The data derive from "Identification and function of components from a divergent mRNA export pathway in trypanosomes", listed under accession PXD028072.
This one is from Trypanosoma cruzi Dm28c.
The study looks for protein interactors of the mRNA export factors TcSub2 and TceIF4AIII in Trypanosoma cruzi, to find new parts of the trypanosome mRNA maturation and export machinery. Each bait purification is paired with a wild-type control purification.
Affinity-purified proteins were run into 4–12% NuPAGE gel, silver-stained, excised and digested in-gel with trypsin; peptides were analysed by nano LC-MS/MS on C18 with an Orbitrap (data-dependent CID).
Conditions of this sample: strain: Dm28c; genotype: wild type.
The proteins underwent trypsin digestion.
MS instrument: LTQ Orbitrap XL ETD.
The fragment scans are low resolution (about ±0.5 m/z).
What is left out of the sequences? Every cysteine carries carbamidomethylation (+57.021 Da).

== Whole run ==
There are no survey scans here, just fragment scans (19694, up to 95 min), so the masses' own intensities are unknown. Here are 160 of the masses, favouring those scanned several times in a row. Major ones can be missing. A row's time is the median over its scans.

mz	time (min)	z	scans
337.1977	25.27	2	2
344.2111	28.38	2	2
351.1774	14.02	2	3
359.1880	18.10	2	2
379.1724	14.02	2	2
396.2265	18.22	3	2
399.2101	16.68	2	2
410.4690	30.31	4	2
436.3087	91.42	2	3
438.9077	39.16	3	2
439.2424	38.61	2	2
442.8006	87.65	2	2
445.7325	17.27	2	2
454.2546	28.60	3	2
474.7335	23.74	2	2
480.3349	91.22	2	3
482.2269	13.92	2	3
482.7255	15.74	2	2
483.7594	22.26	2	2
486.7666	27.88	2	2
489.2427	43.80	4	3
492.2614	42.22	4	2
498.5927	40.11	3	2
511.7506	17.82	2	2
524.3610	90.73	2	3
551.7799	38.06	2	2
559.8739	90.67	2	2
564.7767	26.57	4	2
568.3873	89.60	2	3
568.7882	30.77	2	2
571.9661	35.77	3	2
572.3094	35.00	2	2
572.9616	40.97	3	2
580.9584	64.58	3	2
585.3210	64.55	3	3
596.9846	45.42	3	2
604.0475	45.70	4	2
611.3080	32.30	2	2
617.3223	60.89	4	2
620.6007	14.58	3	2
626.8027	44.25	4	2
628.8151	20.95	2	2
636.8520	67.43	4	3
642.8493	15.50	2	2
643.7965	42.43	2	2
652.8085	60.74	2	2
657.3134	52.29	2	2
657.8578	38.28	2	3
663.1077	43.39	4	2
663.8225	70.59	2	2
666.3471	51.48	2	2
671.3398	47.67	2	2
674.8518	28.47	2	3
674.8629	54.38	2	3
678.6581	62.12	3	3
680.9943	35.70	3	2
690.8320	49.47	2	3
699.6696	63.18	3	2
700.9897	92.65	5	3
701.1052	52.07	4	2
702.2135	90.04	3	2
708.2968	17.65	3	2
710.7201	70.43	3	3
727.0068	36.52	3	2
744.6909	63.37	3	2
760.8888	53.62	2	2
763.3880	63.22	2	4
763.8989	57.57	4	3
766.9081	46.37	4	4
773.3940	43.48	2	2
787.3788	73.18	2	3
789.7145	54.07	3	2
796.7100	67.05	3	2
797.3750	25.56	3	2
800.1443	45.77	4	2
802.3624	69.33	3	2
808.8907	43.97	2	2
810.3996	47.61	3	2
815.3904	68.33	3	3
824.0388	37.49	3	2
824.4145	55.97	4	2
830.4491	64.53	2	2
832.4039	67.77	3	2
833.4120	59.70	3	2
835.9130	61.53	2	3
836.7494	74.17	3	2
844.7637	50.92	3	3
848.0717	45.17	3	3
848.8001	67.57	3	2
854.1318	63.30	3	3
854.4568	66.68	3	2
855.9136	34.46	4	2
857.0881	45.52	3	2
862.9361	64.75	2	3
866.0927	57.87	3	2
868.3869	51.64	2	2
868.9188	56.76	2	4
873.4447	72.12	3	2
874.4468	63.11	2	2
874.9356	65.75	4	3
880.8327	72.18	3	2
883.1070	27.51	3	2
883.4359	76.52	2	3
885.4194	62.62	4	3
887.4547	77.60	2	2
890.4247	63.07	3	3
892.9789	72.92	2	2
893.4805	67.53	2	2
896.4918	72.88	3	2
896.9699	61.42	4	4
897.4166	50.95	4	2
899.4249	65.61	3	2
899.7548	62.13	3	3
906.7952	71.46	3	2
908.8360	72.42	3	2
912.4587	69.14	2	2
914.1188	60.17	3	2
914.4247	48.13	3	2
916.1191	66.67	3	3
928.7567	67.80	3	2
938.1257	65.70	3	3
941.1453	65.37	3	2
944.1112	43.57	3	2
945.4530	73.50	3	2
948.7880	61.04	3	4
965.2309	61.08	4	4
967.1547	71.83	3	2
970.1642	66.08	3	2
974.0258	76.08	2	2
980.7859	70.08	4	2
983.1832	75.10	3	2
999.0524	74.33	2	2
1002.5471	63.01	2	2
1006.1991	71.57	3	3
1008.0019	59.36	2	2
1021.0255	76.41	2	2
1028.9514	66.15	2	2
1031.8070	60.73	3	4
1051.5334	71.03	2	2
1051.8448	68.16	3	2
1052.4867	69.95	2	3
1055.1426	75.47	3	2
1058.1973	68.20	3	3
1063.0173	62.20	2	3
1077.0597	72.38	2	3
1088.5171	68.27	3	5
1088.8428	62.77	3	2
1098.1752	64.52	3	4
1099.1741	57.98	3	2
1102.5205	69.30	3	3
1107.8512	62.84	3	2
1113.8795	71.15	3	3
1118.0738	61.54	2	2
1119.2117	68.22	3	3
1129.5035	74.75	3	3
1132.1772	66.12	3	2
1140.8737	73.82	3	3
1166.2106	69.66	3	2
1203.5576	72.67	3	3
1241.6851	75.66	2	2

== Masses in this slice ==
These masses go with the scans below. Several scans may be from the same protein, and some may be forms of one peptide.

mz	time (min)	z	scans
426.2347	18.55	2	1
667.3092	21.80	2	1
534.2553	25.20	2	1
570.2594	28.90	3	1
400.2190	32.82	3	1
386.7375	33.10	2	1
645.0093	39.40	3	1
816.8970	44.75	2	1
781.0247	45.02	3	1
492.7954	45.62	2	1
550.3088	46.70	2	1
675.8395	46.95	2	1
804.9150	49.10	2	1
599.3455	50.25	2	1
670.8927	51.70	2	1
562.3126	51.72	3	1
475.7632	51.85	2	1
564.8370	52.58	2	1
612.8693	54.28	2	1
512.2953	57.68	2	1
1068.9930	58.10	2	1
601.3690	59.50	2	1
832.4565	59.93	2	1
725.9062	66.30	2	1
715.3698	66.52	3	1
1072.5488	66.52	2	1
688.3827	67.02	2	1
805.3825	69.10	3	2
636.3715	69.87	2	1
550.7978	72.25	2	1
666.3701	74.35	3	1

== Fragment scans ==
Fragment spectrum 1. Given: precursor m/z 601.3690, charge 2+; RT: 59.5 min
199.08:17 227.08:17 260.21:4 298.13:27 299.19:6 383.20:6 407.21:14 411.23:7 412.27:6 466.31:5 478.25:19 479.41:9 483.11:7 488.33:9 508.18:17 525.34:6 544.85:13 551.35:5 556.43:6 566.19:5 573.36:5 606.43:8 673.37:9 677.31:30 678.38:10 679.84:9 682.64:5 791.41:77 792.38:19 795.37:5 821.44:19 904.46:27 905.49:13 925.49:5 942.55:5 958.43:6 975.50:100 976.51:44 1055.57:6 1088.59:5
Peak annotations:
- 260.21: y2
- 407.21: y3
- 478.25: y4
- 606.43: y5
- 677.31: y6
- 791.41: y7
- 904.46: y8
- 975.50: y9
- 488.33: y9^2
- 1088.59: y10
- 544.85: y10^2
- 227.08: b2
- 298.13: b3
- 411.23: b4
- 525.34: b5
- 795.37: b8
- 942.55: b9
- 1055.57: b10
- 958.43: y9-17
- 508.18: b5-17
- 925.49: b9-17
- 199.08: a2
- 383.20: a4
- 678.38: y6 isotope
- 792.38: y7 isotope
- 905.49: y8 isotope
- 976.51: y9 isotope
Sequence: ILALNAQAFLK (prob. 99%)
Source protein: rRNA 2'-O-methyltransferase fibrillarin (TCDM_04780, V5BFQ9)

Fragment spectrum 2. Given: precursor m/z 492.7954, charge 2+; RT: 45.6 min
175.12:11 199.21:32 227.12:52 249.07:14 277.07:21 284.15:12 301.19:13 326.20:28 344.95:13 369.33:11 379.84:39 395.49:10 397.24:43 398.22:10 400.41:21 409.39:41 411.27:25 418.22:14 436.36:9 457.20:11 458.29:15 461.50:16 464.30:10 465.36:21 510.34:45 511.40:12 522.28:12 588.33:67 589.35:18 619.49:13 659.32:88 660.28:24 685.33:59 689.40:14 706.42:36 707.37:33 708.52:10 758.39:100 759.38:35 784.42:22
Peak annotations:
- 175.12: y1
- 418.22: y3
- 588.33: y5
- 659.32: y6
- 758.39: y7
- 379.84: y7^2
- 436.36: y8^2
- 227.12: b2
- 326.20: b3
- 397.24: b4
- 510.34: b5
- 457.20: y4-18
- 199.21: a2
- 398.22: b4 isotope
- 511.40: b5 isotope
- 589.35: y5 isotope
- 660.28: y6 isotope
- 759.38: y7 isotope
Sequence: LLVALGNER (prob. 99%)
Source protein: Ribonucleoside-diphosphate reductase small chain (TCDM_08240, V5ASN2)

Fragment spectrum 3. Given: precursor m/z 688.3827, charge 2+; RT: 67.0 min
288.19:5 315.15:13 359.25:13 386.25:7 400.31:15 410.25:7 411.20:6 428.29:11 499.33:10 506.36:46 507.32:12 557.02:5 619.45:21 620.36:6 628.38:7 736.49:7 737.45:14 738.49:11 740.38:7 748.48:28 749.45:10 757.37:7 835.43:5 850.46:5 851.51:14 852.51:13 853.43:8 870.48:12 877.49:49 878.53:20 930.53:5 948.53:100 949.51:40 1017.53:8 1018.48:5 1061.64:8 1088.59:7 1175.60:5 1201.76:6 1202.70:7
Peak annotations:
- 288.19: y2
- 359.25: y3
- 506.36: y4
- 619.45: y5
- 748.48: y6
- 877.49: y7
- 948.53: y8
- 1061.64: y9
- 1175.60: y10
- 315.15: b3
- 428.29: b4
- 499.33: b5
- 628.38: b6
- 757.37: b7
- 870.48: b8
- 1017.53: b9
- 1088.59: b10
- 1201.76: b11
- 930.53: y8-18
- 410.25: b4-18
- 740.38: b7-17
- 400.31: a4
- 507.32: y4 isotope
- 620.36: y5 isotope
- 749.45: y6 isotope
- 878.53: y7 isotope
- 949.51: y8 isotope
- 1018.48: b9 isotope
Sequence: ISNIAEEIFALR (prob. 99%)
Source protein: Delta-1-pyrroline-5-carboxylate synthase (TCDM_02659, V5B5L8)

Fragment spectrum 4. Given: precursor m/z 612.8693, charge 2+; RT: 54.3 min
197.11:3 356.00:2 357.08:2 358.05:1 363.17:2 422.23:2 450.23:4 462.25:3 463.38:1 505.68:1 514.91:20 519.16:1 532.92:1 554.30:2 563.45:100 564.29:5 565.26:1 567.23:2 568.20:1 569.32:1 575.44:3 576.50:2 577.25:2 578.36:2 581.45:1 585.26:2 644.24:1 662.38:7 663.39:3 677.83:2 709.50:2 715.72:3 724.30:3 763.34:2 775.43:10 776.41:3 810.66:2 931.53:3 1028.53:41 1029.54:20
Peak annotations:
- 363.17: y3
- 462.25: y4
- 575.44: y5
- 662.38: y6
- 775.43: y7
- 931.53: y9
- 1028.53: y10
- 514.91: y10^2
- 197.11: b2
- 450.23: b5
- 563.45: y11^2 or b6
- 663.39: y6 isotope
- 776.41: y7 isotope
- 1029.54: y10 isotope
Sequence: VPPGVISLVTSR (prob. 98%)
Source protein: Delta-1-pyrroline-5-carboxylate synthase (TCDM_02659, V5B5L8)

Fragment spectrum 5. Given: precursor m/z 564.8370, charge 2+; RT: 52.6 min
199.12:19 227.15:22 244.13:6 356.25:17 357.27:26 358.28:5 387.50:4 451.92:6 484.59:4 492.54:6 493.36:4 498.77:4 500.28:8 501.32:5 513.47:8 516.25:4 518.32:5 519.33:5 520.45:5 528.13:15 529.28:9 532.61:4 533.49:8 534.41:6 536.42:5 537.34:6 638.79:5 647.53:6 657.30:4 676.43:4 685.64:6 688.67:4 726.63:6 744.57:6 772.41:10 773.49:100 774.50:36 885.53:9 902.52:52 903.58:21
Peak annotations:
- 244.13: y2
- 357.27: y3
- 513.47: y5
- 676.43: y6
- 773.49: y7
- 902.52: y8
- 451.92: y8^2
- 227.15: b2
- 356.25: b3
- 772.41: b7
- 885.53: b8
- 199.12: a2
- 358.28: y3 isotope
- 774.50: y7 isotope
- 903.58: y8 isotope
Sequence: LLEPYGVLPK (prob. 99%)
Source protein: Proteasome subunit alpha type (C3747_35g137, A0A2V2X7A2)

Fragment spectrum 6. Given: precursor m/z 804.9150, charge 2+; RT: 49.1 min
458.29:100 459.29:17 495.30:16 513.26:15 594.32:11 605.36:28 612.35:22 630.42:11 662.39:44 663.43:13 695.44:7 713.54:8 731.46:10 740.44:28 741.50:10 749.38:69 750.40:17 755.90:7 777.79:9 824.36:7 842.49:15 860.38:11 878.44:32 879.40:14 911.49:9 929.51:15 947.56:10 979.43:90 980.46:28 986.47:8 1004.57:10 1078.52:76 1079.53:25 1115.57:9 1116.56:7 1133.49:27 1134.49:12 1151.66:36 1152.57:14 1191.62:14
Peak annotations:
- 458.29: y4
- 605.36: y5
- 662.39: y6
- 749.38: y7
- 878.44: y8
- 979.43: y9
- 1078.52: y10
- 1191.62: y11
- 630.42: b7
- 731.46: b8
- 860.38: b9
- 947.56: b10
- 1004.57: b11
- 1151.66: b12
- 513.26: b6-18
- 612.35: b7-18
- 713.54: b8-18
- 842.49: b9-18
- 929.51: b10-18
- 986.47: b11-18
- 1133.49: b12-18
- 459.29: y4 isotope
- 663.43: y6 isotope
- 750.40: y7 isotope
- 879.40: y8 isotope
- 980.46: y9 isotope
- 1079.53: y10 isotope
- 1134.49: b12-18 isotope
- 1152.57: b12 isotope
Sequence: AGTSTIVTESGFPSVR (prob. 99%)
Source protein: Delta-1-pyrroline-5-carboxylate synthase (TCDM_02659, V5B5L8)

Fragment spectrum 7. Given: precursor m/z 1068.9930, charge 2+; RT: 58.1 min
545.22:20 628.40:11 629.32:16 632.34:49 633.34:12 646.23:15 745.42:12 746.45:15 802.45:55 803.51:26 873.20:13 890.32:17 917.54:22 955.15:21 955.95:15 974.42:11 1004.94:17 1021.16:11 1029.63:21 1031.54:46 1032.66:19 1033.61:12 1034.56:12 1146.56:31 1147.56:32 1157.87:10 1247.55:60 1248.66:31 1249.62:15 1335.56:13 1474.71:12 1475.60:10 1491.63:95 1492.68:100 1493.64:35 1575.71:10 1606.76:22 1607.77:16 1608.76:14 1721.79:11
Peak annotations:
- 545.22: y5
- 632.34: y6
- 745.42: y7
- 802.45: y8
- 917.54: y9
- 1031.54: y10
- 1146.56: y11
- 1247.55: y12
- 1491.63: y14
- 746.45: y14^2
- 1606.76: y15
- 955.15: y18^2
- 646.23: b6
- 890.32: b8
- 1335.56: b12
- 1474.71: y14-17
- 629.32: b6-17
- 873.20: b8-17
- 974.42: b9-17
- 633.34: y6 isotope
- 803.51: y8 isotope
- 1032.66: y10 isotope
- 1248.66: y12 isotope
- 1475.60: y14-17 isotope
- 1492.68: y14 isotope
- 1607.77: y15 isotope
Sequence: NNTSNDPFTDNDGLSSLVAR (prob. 99%)
Source protein: Delta-1-pyrroline-5-carboxylate synthase (TCDM_02659, V5B5L8)

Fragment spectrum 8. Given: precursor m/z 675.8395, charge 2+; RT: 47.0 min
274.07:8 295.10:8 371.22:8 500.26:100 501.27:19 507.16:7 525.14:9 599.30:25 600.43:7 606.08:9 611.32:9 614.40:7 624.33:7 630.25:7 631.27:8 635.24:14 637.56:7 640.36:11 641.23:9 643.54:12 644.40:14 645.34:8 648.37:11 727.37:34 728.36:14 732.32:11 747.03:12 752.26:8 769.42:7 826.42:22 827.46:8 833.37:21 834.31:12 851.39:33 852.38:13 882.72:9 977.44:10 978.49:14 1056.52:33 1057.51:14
Peak annotations:
- 274.07: y2
- 500.26: y4
- 599.30: y5
- 727.37: y6
- 826.42: y7
- 1056.52: y9
- 295.10: b2
- 525.14: b4
- 624.33: b5
- 752.26: b6
- 851.39: b7
- 507.16: b4-18
- 833.37: b7-18
- 501.27: y4 isotope
- 600.43: y5 isotope
- 728.36: y6 isotope
- 827.46: y7 isotope
- 852.38: b7 isotope
- 1057.51: y9 isotope
Sequence: FM[Oxidation]TEVQVPEVR (prob. 99%)
Source protein: Ribonucleoside-diphosphate reductase small chain (TCDM_08240, V5ASN2)

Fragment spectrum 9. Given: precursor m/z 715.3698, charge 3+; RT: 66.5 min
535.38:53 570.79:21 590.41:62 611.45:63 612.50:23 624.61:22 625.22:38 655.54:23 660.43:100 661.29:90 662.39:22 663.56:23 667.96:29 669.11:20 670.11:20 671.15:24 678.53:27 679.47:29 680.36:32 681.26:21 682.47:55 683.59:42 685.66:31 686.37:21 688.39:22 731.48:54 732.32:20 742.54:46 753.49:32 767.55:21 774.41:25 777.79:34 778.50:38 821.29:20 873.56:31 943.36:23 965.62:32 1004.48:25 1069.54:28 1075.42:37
Peak annotations:
- 590.41: y5
- 774.41: y7
- 873.56: y8
- 1069.54: y10
- 535.38: y10^2
- 570.79: y11^2
- 1004.48: b9
- 1075.42: b10
- 685.66: b13^2
- 777.79: b15^2
- 821.29: b16^2
- 742.54: y14^2 or b14^2
Sequence: ANCIDSTLEAPVVIASELNK (prob. 90%)
Source protein: rRNA 2'-O-methyltransferase fibrillarin (TCDM_04780, V5BFQ9)

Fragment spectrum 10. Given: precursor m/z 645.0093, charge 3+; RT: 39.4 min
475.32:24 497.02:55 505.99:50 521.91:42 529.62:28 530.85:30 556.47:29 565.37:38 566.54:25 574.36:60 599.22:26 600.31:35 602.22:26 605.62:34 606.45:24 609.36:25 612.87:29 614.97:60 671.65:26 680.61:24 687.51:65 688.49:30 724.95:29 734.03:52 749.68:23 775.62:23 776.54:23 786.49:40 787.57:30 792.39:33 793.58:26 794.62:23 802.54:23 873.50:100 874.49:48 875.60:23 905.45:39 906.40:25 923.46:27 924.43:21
Peak annotations:
- 475.32: y5
- 574.36: y6
- 687.51: y7
- 786.49: y8
- 873.50: y9
- 505.99: y10^2
- 734.03: y15^2
- 802.54: y16^2
- 923.46: b9
- 530.85: b10^2
- 680.61: b13^2
- 688.49: y7 isotope
- 874.49: y9 isotope
Sequence: EAEHSNAAIHSVIVGAVTK (prob. 99%)
Source protein: Delta-1-pyrroline-5-carboxylate synthase (TCDM_02659, V5B5L8)

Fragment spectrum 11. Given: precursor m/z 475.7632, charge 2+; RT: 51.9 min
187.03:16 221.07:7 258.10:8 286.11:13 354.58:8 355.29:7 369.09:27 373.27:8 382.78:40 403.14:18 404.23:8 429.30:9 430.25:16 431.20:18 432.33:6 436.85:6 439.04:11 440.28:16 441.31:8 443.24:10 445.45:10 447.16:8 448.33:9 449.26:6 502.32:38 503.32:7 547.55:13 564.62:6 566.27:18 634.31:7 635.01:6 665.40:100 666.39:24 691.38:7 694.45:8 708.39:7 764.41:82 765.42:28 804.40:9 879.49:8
Peak annotations:
- 373.27: y3
- 502.32: y4
- 665.40: y5
- 764.41: y6
- 382.78: y6^2
- 879.49: y7
- 440.28: y7^2
- 187.03: b2
- 286.11: b3
- 691.38: b6
- 804.40: b7
- 355.29: y3-18
- 431.20: b4-18
- 258.10: a3
- 432.33: b4-18 isotope
- 503.32: y4 isotope
- 666.39: y5 isotope
- 765.42: y6 isotope
Sequence: ADVYELLK (prob. 99%)
Source protein: Delta-1-pyrroline-5-carboxylate synthase (TCDM_02659, V5B5L8)

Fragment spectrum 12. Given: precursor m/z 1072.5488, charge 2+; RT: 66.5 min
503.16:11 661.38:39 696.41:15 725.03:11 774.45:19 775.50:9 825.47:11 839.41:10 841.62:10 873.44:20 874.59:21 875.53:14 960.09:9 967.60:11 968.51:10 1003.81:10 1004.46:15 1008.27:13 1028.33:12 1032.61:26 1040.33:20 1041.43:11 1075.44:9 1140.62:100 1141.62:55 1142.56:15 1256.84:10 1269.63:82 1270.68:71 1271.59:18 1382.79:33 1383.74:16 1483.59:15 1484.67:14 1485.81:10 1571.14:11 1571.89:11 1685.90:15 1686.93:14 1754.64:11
The same neutral mass as scan 9, in a different charge state and at about the same time. Shared peaks include that scan's b9, b10, y7 and y8.
Peak annotations:
- 503.16: y4
- 661.38: y6
- 774.45: y7
- 873.44: y8
- 1140.62: y11
- 1269.63: y12
- 1382.79: y13
- 1685.90: y16
- 1004.46: b9
- 1075.44: b10
- 775.50: y7 isotope
- 1141.62: y11 isotope
- 1270.68: y12 isotope
- 1383.74: y13 isotope
- 1686.93: y16 isotope
Sequence: ANCIDSTLEAPVVIASELNK (prob. 99%)
Source protein: rRNA 2'-O-methyltransferase fibrillarin (TCDM_04780, V5BFQ9)

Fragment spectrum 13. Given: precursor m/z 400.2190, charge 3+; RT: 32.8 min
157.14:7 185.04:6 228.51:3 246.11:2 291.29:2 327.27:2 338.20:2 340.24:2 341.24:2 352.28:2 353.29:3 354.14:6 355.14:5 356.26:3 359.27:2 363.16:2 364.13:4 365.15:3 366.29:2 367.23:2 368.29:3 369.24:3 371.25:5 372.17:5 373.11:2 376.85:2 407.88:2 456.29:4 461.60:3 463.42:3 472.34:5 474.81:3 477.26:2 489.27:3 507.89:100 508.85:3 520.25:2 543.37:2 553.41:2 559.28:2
Peak annotations:
- 359.27: y3
- 456.29: y4
- 507.89: y9^2
- 185.04: b2
Sequence: AIAEDKDPLAR (prob. 99%)
Source protein: Delta-1-pyrroline-5-carboxylate synthase (TCDM_02659, V5B5L8)

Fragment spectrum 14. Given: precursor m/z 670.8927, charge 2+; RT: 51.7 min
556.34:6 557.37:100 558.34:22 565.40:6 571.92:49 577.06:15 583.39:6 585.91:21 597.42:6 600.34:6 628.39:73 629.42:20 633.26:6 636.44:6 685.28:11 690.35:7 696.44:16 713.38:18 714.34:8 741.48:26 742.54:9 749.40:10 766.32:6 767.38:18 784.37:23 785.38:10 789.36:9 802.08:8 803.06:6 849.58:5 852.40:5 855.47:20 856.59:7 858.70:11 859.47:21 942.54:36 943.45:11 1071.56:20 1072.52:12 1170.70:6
Peak annotations:
- 557.37: y5
- 628.39: y6
- 741.48: y7
- 855.47: y8
- 942.54: y9
- 1071.56: y10
- 1170.70: y11
- 585.91: y11^2
- 600.34: b6
- 713.38: b7
- 784.37: b8
- 583.39: b6-17
- 696.44: b7-17
- 766.32: b8-18
- 767.38: b8-17
- 558.34: y5 isotope
- 629.42: y6 isotope
- 714.34: b7 isotope
- 742.54: y7 isotope
- 785.38: b8 isotope
- 856.59: y8 isotope
- 943.45: y9 isotope
- 1072.52: y10 isotope
Sequence: VAVESNLAPSLLK (prob. 99%)
Source protein: Delta-1-pyrroline-5-carboxylate synthase (TCDM_02659, V5B5L8)

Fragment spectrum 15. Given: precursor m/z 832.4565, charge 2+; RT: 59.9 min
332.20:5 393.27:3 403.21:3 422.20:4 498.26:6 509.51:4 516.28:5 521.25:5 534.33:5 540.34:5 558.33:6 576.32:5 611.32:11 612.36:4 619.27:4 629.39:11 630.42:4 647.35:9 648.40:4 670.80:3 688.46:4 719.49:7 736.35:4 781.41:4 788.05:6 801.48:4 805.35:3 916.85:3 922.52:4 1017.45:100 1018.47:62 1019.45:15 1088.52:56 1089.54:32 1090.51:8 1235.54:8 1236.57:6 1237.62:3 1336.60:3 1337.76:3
Peak annotations:
- 422.20: y4
- 521.25: y5
- 805.35: y8
- 403.21: y8^2
- 1017.45: y10
- 1088.52: y11
- 1235.54: y12
- 1336.60: y13
- 719.49: y14^2
- 576.32: b5
- 647.35: b6
- 558.33: b5-18
- 629.39: b6-18
- 619.27: a6
- 630.42: b6-18 isotope
- 648.40: b6 isotope
- 1018.47: y10 isotope
- 1089.54: y11 isotope
- 1236.57: y12 isotope
- 1337.76: y13 isotope
Sequence: LITTFAPDNAVVFGAK (prob. 99%)
Source protein: Delta-1-pyrroline-5-carboxylate synthase (TCDM_02659, V5B5L8)

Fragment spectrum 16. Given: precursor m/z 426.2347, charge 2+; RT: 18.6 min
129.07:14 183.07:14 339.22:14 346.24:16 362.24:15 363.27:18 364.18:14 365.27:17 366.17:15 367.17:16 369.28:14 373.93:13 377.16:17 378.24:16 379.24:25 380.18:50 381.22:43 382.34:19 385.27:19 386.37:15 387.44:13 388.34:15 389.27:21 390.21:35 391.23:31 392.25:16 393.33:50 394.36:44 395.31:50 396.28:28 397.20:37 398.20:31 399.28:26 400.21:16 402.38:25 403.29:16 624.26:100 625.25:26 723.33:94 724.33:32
Peak annotations: nothing assigned
Sequence: unidentified

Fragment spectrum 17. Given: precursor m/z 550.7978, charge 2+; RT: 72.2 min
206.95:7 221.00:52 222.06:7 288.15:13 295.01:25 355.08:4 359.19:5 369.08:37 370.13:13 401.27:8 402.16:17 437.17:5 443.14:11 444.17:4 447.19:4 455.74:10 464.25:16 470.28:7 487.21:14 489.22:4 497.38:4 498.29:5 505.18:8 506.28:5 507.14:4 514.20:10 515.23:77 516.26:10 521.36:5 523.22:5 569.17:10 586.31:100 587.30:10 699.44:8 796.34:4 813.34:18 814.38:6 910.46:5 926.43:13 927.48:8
Peak annotations:
- 401.27: y3
- 586.31: y5
- 699.44: y6
- 927.48: y8
- 464.25: y8^2
- 402.16: b3
- 813.34: b7
- 926.43: b8
- 910.46: y8-17
- 569.17: b5-17
- 487.21: a4
- 288.15: y2 or b2
- 515.23: y4 or b4
- 587.30: y5 isotope
- 814.38: b7 isotope
Sequence: [Acetyl]-MNNIANLLR (prob. 99%)
Source protein: Proteasome regulatory non-ATPase subunit 11 (TCDM_04086, V5BMB2)

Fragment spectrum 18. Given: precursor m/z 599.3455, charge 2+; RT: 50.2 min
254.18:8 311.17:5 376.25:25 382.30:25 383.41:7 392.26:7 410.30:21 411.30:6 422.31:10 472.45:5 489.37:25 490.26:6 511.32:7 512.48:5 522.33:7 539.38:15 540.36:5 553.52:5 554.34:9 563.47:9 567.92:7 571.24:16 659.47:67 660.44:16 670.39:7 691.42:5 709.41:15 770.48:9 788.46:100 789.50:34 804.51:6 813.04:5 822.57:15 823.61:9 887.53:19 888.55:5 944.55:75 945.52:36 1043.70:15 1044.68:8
Peak annotations:
- 376.25: y3
- 489.37: y4
- 659.47: y6
- 788.46: y7
- 887.53: y8
- 944.55: y9
- 1043.70: y10
- 254.18: b3
- 311.17: b4
- 410.30: b5
- 539.38: b6
- 709.41: b8
- 822.57: b9
- 472.45: y4-17
- 770.48: y7-18
- 392.26: b5-18
- 691.42: b8-18
- 804.51: b9-18
- 382.30: a5
- 511.32: a6
- 411.30: b5 isotope
- 490.26: y4 isotope
- 540.36: b6 isotope
- 660.44: y6 isotope
- 789.50: y7 isotope
- 823.61: b9 isotope
- 888.55: y8 isotope
- 945.52: y9 isotope
- 1044.68: y10 isotope
Sequence: GPVGVEGLLTQK (prob. 99%)
Source protein: Delta-1-pyrroline-5-carboxylate synthase (TCDM_02659, V5B5L8)

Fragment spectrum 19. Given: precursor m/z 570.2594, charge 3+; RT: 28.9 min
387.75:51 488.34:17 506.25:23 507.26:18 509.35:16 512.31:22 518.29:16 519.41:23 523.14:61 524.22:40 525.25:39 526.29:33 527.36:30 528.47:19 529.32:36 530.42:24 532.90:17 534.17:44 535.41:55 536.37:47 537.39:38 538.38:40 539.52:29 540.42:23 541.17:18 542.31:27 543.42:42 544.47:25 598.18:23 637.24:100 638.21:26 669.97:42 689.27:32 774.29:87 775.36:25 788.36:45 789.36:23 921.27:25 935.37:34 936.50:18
Peak annotations:
- 523.14: y4
- 637.24: y5
- 774.29: y6
- 387.75: y6^2
- 921.27: y7
- 669.97: y11^2
- 518.29: y13^3
- 529.32: b5
- 689.27: b6
- 788.36: b7
- 935.37: b8
- 638.21: y5 isotope
- 775.36: y6 isotope
- 789.36: b7 isotope
- 936.50: b8 isotope
Sequence: RVDSACVFHNCSTR (prob. 99%)
Source protein: Delta-1-pyrroline-5-carboxylate synthase (TCDM_02659, V5B5L8)

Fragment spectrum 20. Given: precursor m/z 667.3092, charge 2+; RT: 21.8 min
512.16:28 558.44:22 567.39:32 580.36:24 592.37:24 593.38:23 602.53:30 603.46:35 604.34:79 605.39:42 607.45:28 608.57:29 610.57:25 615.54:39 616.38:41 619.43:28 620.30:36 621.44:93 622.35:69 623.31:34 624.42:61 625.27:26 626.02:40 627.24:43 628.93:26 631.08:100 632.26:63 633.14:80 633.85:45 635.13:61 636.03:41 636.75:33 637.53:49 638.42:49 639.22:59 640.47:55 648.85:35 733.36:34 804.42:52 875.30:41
Peak annotations:
- 604.34: y5
- 733.36: y6
- 804.42: y7
- 875.30: y8
- 567.39: y10^2
- 558.44: y10-18^2
- 512.16: b5-18
- 605.39: y5 isotope
Sequence: EAEEAAEAEKEK (prob. 90%)
Source protein: Proteasome subunit alpha type (C3747_35g137, A0A2V2X7A2)

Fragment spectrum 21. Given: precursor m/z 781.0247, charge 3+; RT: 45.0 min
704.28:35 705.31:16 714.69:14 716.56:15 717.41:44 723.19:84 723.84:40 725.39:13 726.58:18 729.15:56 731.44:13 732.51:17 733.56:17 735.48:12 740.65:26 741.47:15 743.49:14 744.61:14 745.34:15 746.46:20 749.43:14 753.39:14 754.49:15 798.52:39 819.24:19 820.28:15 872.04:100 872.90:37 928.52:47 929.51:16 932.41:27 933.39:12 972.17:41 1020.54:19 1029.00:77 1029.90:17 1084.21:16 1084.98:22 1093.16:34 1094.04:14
Peak annotations:
- 798.52: y14^2
- 872.04: y15^2
- 928.52: y16^2
- 972.17: y17^2
- 1029.00: y18^2
- 1093.16: y19^2
- 729.15: y19^3
- 746.46: b7
- 726.58: b13^2
- 717.41: b13-18^2
Sequence: GVQNSLFDSENMEDKNISGEK (prob. 90%)
Source protein: Proteasome subunit alpha type (C3747_35g137, A0A2V2X7A2)

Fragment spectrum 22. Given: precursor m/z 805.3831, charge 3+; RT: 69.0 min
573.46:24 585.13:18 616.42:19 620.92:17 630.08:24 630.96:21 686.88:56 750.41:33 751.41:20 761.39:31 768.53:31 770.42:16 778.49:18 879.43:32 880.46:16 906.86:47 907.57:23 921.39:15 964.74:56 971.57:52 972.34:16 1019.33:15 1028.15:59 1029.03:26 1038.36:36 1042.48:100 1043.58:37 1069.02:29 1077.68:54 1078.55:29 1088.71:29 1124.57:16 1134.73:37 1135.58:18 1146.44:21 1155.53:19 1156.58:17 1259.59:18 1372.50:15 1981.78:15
Peak annotations:
- 750.41: y6
- 879.43: y7
- 1042.48: y8
- 1155.53: y9
- 1146.44: b10
- 1259.59: b11
- 630.08: b11^2
- 1372.50: b12
- 686.88: b12^2
- 768.53: b13^2
- 971.57: b16^2
- 1028.15: b17^2
- 1077.68: b18^2
- 1134.73: b19^2
- 751.41: y6 isotope
- 880.46: y7 isotope
- 1043.58: y8 isotope
- 1156.58: y9 isotope
Sequence: DEGLHTDFACLLYENYIVNK (prob. 99%)
Source protein: Ribonucleoside-diphosphate reductase small chain (TCDM_08240, V5ASN2)

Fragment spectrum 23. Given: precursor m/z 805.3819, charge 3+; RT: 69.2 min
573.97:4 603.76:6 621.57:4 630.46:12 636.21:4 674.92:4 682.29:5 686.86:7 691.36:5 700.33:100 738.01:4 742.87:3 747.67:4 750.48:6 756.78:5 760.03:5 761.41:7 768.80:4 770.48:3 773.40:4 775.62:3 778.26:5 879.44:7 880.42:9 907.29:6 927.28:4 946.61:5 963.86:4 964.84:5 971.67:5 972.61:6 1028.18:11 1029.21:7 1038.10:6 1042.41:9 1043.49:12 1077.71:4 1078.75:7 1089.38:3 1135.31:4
The same precursor as scan 22 and at about the same time. The peaks in common include that scan's b11^2, b12^2, b17^2, y7 and y8.
Peak annotations:
- 879.44: y7
- 1042.41: y8
- 630.46: b11^2
- 686.86: b12^2
- 1028.18: b17^2
Sequence: DEGLHTDFACLLYENYIVNK (prob. 99%)
Source protein: Ribonucleoside-diphosphate reductase small chain (TCDM_08240, V5ASN2)

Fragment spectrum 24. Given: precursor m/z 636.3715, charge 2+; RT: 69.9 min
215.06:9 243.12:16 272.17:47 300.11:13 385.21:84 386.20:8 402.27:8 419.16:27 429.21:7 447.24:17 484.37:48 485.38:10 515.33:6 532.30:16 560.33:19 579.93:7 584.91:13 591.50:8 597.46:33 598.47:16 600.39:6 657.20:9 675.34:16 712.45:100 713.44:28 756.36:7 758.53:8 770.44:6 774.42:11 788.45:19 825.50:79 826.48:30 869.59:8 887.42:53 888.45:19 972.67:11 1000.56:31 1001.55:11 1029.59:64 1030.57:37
Peak annotations:
- 385.21: y3
- 484.37: y4
- 597.46: y5
- 712.45: y6
- 825.50: y7
- 972.67: y8
- 1029.59: y9
- 515.33: y9^2
- 579.93: y10^2
- 243.12: b2
- 300.11: b3
- 447.24: b4
- 560.33: b5
- 675.34: b6
- 788.45: b7
- 887.42: b8
- 1000.56: b9
- 429.21: b4-18
- 770.44: b7-18
- 215.06: a2
- 419.16: a4
- 532.30: a5
- 272.17: y2 or a3
- 386.20: y3 isotope
- 485.38: y4 isotope
- 598.47: y5 isotope
- 713.44: y6 isotope
- 826.48: y7 isotope
- 888.45: b8 isotope
- 1001.55: b9 isotope
- 1030.57: y9 isotope
Sequence: LEGFIDLVIPR (prob. 99%)
Source protein: Delta-1-pyrroline-5-carboxylate synthase (TCDM_02659, V5B5L8)

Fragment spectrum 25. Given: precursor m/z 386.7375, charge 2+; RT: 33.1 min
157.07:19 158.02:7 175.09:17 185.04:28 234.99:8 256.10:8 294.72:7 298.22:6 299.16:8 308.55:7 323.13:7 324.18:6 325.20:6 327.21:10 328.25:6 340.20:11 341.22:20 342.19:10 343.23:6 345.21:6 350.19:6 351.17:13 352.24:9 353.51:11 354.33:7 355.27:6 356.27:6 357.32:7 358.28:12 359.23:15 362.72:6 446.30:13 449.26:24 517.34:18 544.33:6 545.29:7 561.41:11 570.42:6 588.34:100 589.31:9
Peak annotations:
- 175.09: y1
- 359.23: y3
- 446.30: y4
- 517.34: y5
- 588.34: y6
- 294.72: y6^2
- 351.17: y7^2
- 185.04: b2
- 256.10: b3
- 327.21: b4
- 341.22: y3-18
- 299.16: a4
- 157.07: y1-18 or a2
- 589.31: y6 isotope
Sequence: AIAASLAR (prob. 99%)
Source protein: Delta-1-pyrroline-5-carboxylate synthase (TCDM_02659, V5B5L8)

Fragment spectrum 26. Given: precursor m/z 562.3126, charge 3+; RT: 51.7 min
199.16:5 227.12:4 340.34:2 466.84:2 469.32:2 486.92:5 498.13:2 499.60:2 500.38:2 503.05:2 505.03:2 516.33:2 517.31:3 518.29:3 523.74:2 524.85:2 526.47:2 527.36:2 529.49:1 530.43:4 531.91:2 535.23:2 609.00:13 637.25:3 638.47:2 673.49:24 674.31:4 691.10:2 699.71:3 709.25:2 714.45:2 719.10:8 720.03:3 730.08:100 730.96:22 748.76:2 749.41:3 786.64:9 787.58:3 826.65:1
Peak annotations:
- 523.74: y9^2
- 609.00: y11^2
- 673.49: y12^2
- 730.08: y13^2
- 786.64: y14^2
- 227.12: b2
- 199.16: a2
Sequence: ILLEVANALDTNRDK (prob. 99%)
Source protein: Delta-1-pyrroline-5-carboxylate synthase (TCDM_02659, V5B5L8)

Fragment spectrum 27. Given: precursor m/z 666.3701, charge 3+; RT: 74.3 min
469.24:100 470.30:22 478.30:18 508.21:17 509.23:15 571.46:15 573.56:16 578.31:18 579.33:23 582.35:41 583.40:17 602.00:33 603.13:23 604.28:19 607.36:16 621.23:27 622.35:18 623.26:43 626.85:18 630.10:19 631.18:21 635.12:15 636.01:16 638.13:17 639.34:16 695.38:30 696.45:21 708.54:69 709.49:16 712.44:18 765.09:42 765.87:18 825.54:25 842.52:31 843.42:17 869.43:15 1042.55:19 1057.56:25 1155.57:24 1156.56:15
Peak annotations:
- 469.24: y4
- 582.35: y5
- 695.38: y6
- 842.52: y7
- 478.30: y8^2
- 1042.55: b10
- 1155.57: b11
- 578.31: b11^2
- 708.54: b13^2
- 765.09: b14^2
- 470.30: y4 isotope
- 583.40: y5 isotope
- 843.42: y7 isotope
- 1156.56: b11 isotope
Sequence: ALQDALESDVIFILPQPK (prob. 90%)
Source protein: Uncharacterized protein (TCDM_04320, V5B1R9)

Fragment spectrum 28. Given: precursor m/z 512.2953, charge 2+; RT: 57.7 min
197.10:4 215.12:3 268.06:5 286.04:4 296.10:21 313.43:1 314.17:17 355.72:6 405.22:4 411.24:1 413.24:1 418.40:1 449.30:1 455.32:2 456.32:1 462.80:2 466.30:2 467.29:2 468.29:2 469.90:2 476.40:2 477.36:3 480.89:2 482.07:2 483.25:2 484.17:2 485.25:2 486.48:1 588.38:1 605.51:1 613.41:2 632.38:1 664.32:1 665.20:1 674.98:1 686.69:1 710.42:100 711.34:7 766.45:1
Peak annotations:
- 710.42: y6
- 355.72: y6^2
- 405.22: y7^2
- 215.12: b2
- 314.17: b3
- 197.10: b2-18
- 296.10: b3-18
- 711.34: y6 isotope
Sequence: [Acetyl]-ATVPLPVER (prob. 99%)
Source protein: Delta-1-pyrroline-5-carboxylate synthase (TCDM_02659, V5B5L8)

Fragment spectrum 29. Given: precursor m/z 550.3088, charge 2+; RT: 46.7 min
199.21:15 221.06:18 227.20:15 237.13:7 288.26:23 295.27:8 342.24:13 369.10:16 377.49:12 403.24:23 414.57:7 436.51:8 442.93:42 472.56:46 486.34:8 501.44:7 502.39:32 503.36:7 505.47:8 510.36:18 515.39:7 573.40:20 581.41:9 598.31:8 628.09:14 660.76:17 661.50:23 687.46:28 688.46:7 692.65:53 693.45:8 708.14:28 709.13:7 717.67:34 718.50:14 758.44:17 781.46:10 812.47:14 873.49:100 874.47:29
Peak annotations:
- 288.26: y2
- 403.24: y3
- 502.39: y4
- 573.40: y5
- 687.46: y6
- 758.44: y7
- 873.49: y8
- 227.20: b2
- 342.24: b3
- 598.31: b6
- 812.47: b8
- 510.36: b5-17
- 581.41: b6-17
- 199.21: a2
- 503.36: y4 isotope
- 688.46: y6 isotope
- 874.47: y8 isotope
Sequence: ILDANAVDLR (prob. 99%)
Source protein: Delta-1-pyrroline-5-carboxylate synthase (TCDM_02659, V5B5L8)

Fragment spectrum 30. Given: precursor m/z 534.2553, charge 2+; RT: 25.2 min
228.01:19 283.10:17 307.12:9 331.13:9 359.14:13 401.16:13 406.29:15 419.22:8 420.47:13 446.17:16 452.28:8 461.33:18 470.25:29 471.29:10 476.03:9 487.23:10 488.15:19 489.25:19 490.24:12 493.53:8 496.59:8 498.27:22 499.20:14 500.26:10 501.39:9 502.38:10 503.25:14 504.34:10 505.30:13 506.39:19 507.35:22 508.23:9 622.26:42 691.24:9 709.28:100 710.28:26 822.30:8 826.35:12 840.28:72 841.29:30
Peak annotations:
- 406.29: y4
- 622.26: y6
- 709.28: y7
- 840.28: y8
- 470.25: y9^2
- 228.01: b3
- 359.14: b4
- 446.17: b5
- 822.30: y8-18
- 331.13: a4 or y3-18
- 691.24: y7-18 or a8
- 710.28: y7 isotope
- 841.29: y8 isotope
Sequence: AGVMSSEGTTK (prob. 99%)
Source protein: Ribonucleoside-diphosphate reductase small chain (TCDM_08240, V5ASN2)

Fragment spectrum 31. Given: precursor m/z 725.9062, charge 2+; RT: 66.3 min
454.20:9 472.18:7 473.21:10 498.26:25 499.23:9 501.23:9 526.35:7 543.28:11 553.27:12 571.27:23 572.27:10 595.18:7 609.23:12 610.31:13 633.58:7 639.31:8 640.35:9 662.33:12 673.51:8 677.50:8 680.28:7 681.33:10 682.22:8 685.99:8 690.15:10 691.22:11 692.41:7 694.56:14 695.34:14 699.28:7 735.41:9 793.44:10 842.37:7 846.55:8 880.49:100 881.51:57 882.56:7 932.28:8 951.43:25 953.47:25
Peak annotations:
- 498.26: y4
- 880.49: y7
- 472.18: b5
- 571.27: b6
- 953.47: b9
- 454.20: b5-18
- 553.27: b6-18
- 499.23: y4 isotope
- 572.27: b6 isotope
- 881.51: y7 isotope
Sequence: VGGEEVPWVPLLR (prob. 75%)
Source protein: Uncharacterized protein (TCDM_04489, V5BGF1), if the peptide is right

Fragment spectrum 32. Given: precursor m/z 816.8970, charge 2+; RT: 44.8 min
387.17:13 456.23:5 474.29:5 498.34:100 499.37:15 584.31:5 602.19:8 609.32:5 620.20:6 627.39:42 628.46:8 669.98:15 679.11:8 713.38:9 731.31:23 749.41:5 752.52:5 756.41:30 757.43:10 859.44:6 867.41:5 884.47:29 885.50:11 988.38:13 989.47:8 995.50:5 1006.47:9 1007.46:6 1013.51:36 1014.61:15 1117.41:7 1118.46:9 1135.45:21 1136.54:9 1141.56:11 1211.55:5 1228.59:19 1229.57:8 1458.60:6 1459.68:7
Peak annotations:
- 498.34: y4
- 627.39: y5
- 756.41: y6
- 884.47: y7
- 1013.51: y8
- 1141.56: y9
- 1228.59: y10
- 679.11: y11^2
- 752.52: y12^2
- 620.20: b5
- 749.41: b6
- 1006.47: b8
- 1135.45: b9
- 1458.60: b12
- 609.32: y5-18
- 867.41: y7-17
- 995.50: y8-18
- 1211.55: y10-17
- 669.98: y11-18^2
- 387.17: b3-18
- 474.29: b4-18
- 602.19: b5-18
- 731.31: b6-18
- 859.44: b7-18
- 988.38: b8-18
- 1117.41: b9-18
- 1118.46: b9-17
- 499.37: y4 isotope
- 628.46: y5 isotope
- 757.43: y6 isotope
- 885.50: y7 isotope
- 989.47: b8-18 isotope
- 1007.46: b8 isotope
- 1014.61: y8 isotope
- 1136.54: b9 isotope
- 1229.57: y10 isotope
Sequence: EFQSQEQEEPLLR (prob. 99%)
Source protein: Ribonucleoside-diphosphate reductase small chain (TCDM_08240, V5ASN2)

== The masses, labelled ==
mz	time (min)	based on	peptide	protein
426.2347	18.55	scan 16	unlabelled	-
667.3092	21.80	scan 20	EAEEAAEAEKEK	Proteasome subunit alpha type (A0A2V2X7A2)
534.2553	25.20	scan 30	AGVMSSEGTTK	Ribonucleoside-diphosphate reductase small chain (V5ASN2)
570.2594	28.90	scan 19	RVDSACVFHNCSTR	Delta-1-pyrroline-5-carboxylate synthase (V5B5L8)
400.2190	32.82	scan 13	AIAEDKDPLAR	Delta-1-pyrroline-5-carboxylate synthase (V5B5L8)
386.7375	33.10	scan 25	AIAASLAR	Delta-1-pyrroline-5-carboxylate synthase (V5B5L8)
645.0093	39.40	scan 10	EAEHSNAAIHSVIVGAVTK	Delta-1-pyrroline-5-carboxylate synthase (V5B5L8)
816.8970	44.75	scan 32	EFQSQEQEEPLLR	Ribonucleoside-diphosphate reductase small chain (V5ASN2)
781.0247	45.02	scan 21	GVQNSLFDSENMEDKNISGEK	Proteasome subunit alpha type (A0A2V2X7A2)
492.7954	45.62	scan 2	LLVALGNER	Ribonucleoside-diphosphate reductase small chain (V5ASN2)
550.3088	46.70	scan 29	ILDANAVDLR	Delta-1-pyrroline-5-carboxylate synthase (V5B5L8)
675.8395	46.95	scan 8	FM[Oxidation]TEVQVPEVR	Ribonucleoside-diphosphate reductase small chain (V5ASN2)
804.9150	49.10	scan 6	AGTSTIVTESGFPSVR	Delta-1-pyrroline-5-carboxylate synthase (V5B5L8)
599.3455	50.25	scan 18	GPVGVEGLLTQK	Delta-1-pyrroline-5-carboxylate synthase (V5B5L8)
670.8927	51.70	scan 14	VAVESNLAPSLLK	Delta-1-pyrroline-5-carboxylate synthase (V5B5L8)
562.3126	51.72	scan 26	ILLEVANALDTNRDK	Delta-1-pyrroline-5-carboxylate synthase (V5B5L8)
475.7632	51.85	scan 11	ADVYELLK	Delta-1-pyrroline-5-carboxylate synthase (V5B5L8)
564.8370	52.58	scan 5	LLEPYGVLPK	Proteasome subunit alpha type (A0A2V2X7A2)
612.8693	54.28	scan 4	VPPGVISLVTSR	Delta-1-pyrroline-5-carboxylate synthase (V5B5L8)
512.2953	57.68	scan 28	[Acetyl]-ATVPLPVER	Delta-1-pyrroline-5-carboxylate synthase (V5B5L8)
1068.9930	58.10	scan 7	NNTSNDPFTDNDGLSSLVAR	Delta-1-pyrroline-5-carboxylate synthase (V5B5L8)
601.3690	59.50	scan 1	ILALNAQAFLK	rRNA 2'-O-methyltransferase fibrillarin (V5BFQ9)
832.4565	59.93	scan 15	LITTFAPDNAVVFGAK	Delta-1-pyrroline-5-carboxylate synthase (V5B5L8)
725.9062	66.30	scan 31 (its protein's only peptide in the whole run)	VGGEEVPWVPLLR (uncertain)	Uncharacterized protein (V5BGF1), if the peptide is right (rests on one peptide)
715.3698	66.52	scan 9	ANCIDSTLEAPVVIASELNK	rRNA 2'-O-methyltransferase fibrillarin (V5BFQ9)
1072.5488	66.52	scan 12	ANCIDSTLEAPVVIASELNK	rRNA 2'-O-methyltransferase fibrillarin (V5BFQ9)
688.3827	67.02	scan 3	ISNIAEEIFALR	Delta-1-pyrroline-5-carboxylate synthase (V5B5L8)
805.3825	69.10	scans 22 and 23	DEGLHTDFACLLYENYIVNK	Ribonucleoside-diphosphate reductase small chain (V5ASN2)
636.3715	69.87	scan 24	LEGFIDLVIPR	Delta-1-pyrroline-5-carboxylate synthase (V5B5L8)
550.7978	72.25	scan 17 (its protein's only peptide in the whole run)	[Acetyl]-MNNIANLLR	Proteasome regulatory non-ATPase subunit 11 (V5BMB2) (rests on one peptide)
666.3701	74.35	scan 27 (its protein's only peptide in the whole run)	ALQDALESDVIFILPQPK	Uncharacterized protein (V5B1R9) (rests on one peptide)

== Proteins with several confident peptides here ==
- Scans 1, 9 and 12: 2 peptides of rRNA 2'-O-methyltransferase fibrillarin (TCDM_04780, V5BFQ9). These scans cover residues 237-247 and 258-277 of its 313 residues.
- Scans 2, 8, 22, 23, 30 and 32: 5 peptides of Ribonucleoside-diphosphate reductase small chain (TCDM_08240, V5ASN2). These scans cover residues 9-21, 96-106, 211-230, 278-286 and 319-329 of its 337 residues.
- Scans 3, 4, 6, 7, 10, 11, 13, 14, 15, 18, 19, 24, 25, 26, 28 and 29: 16 peptides of Delta-1-pyrroline-5-carboxylate synthase (TCDM_02659, V5B5L8). These scans cover residues 2-10, 32-47, 49-60, 179-198, 226-241, 338-375, 393-403, 458-476, 482-512, 603-610, 665-678 and 702-713 of its 752 residues.
- Scans 5, 20 and 21: 3 peptides of Proteasome subunit alpha type (C3747_35g137, A0A2V2X7A2). These scans cover residues 50-70, 232-241 and 266-277 of its 286 residues.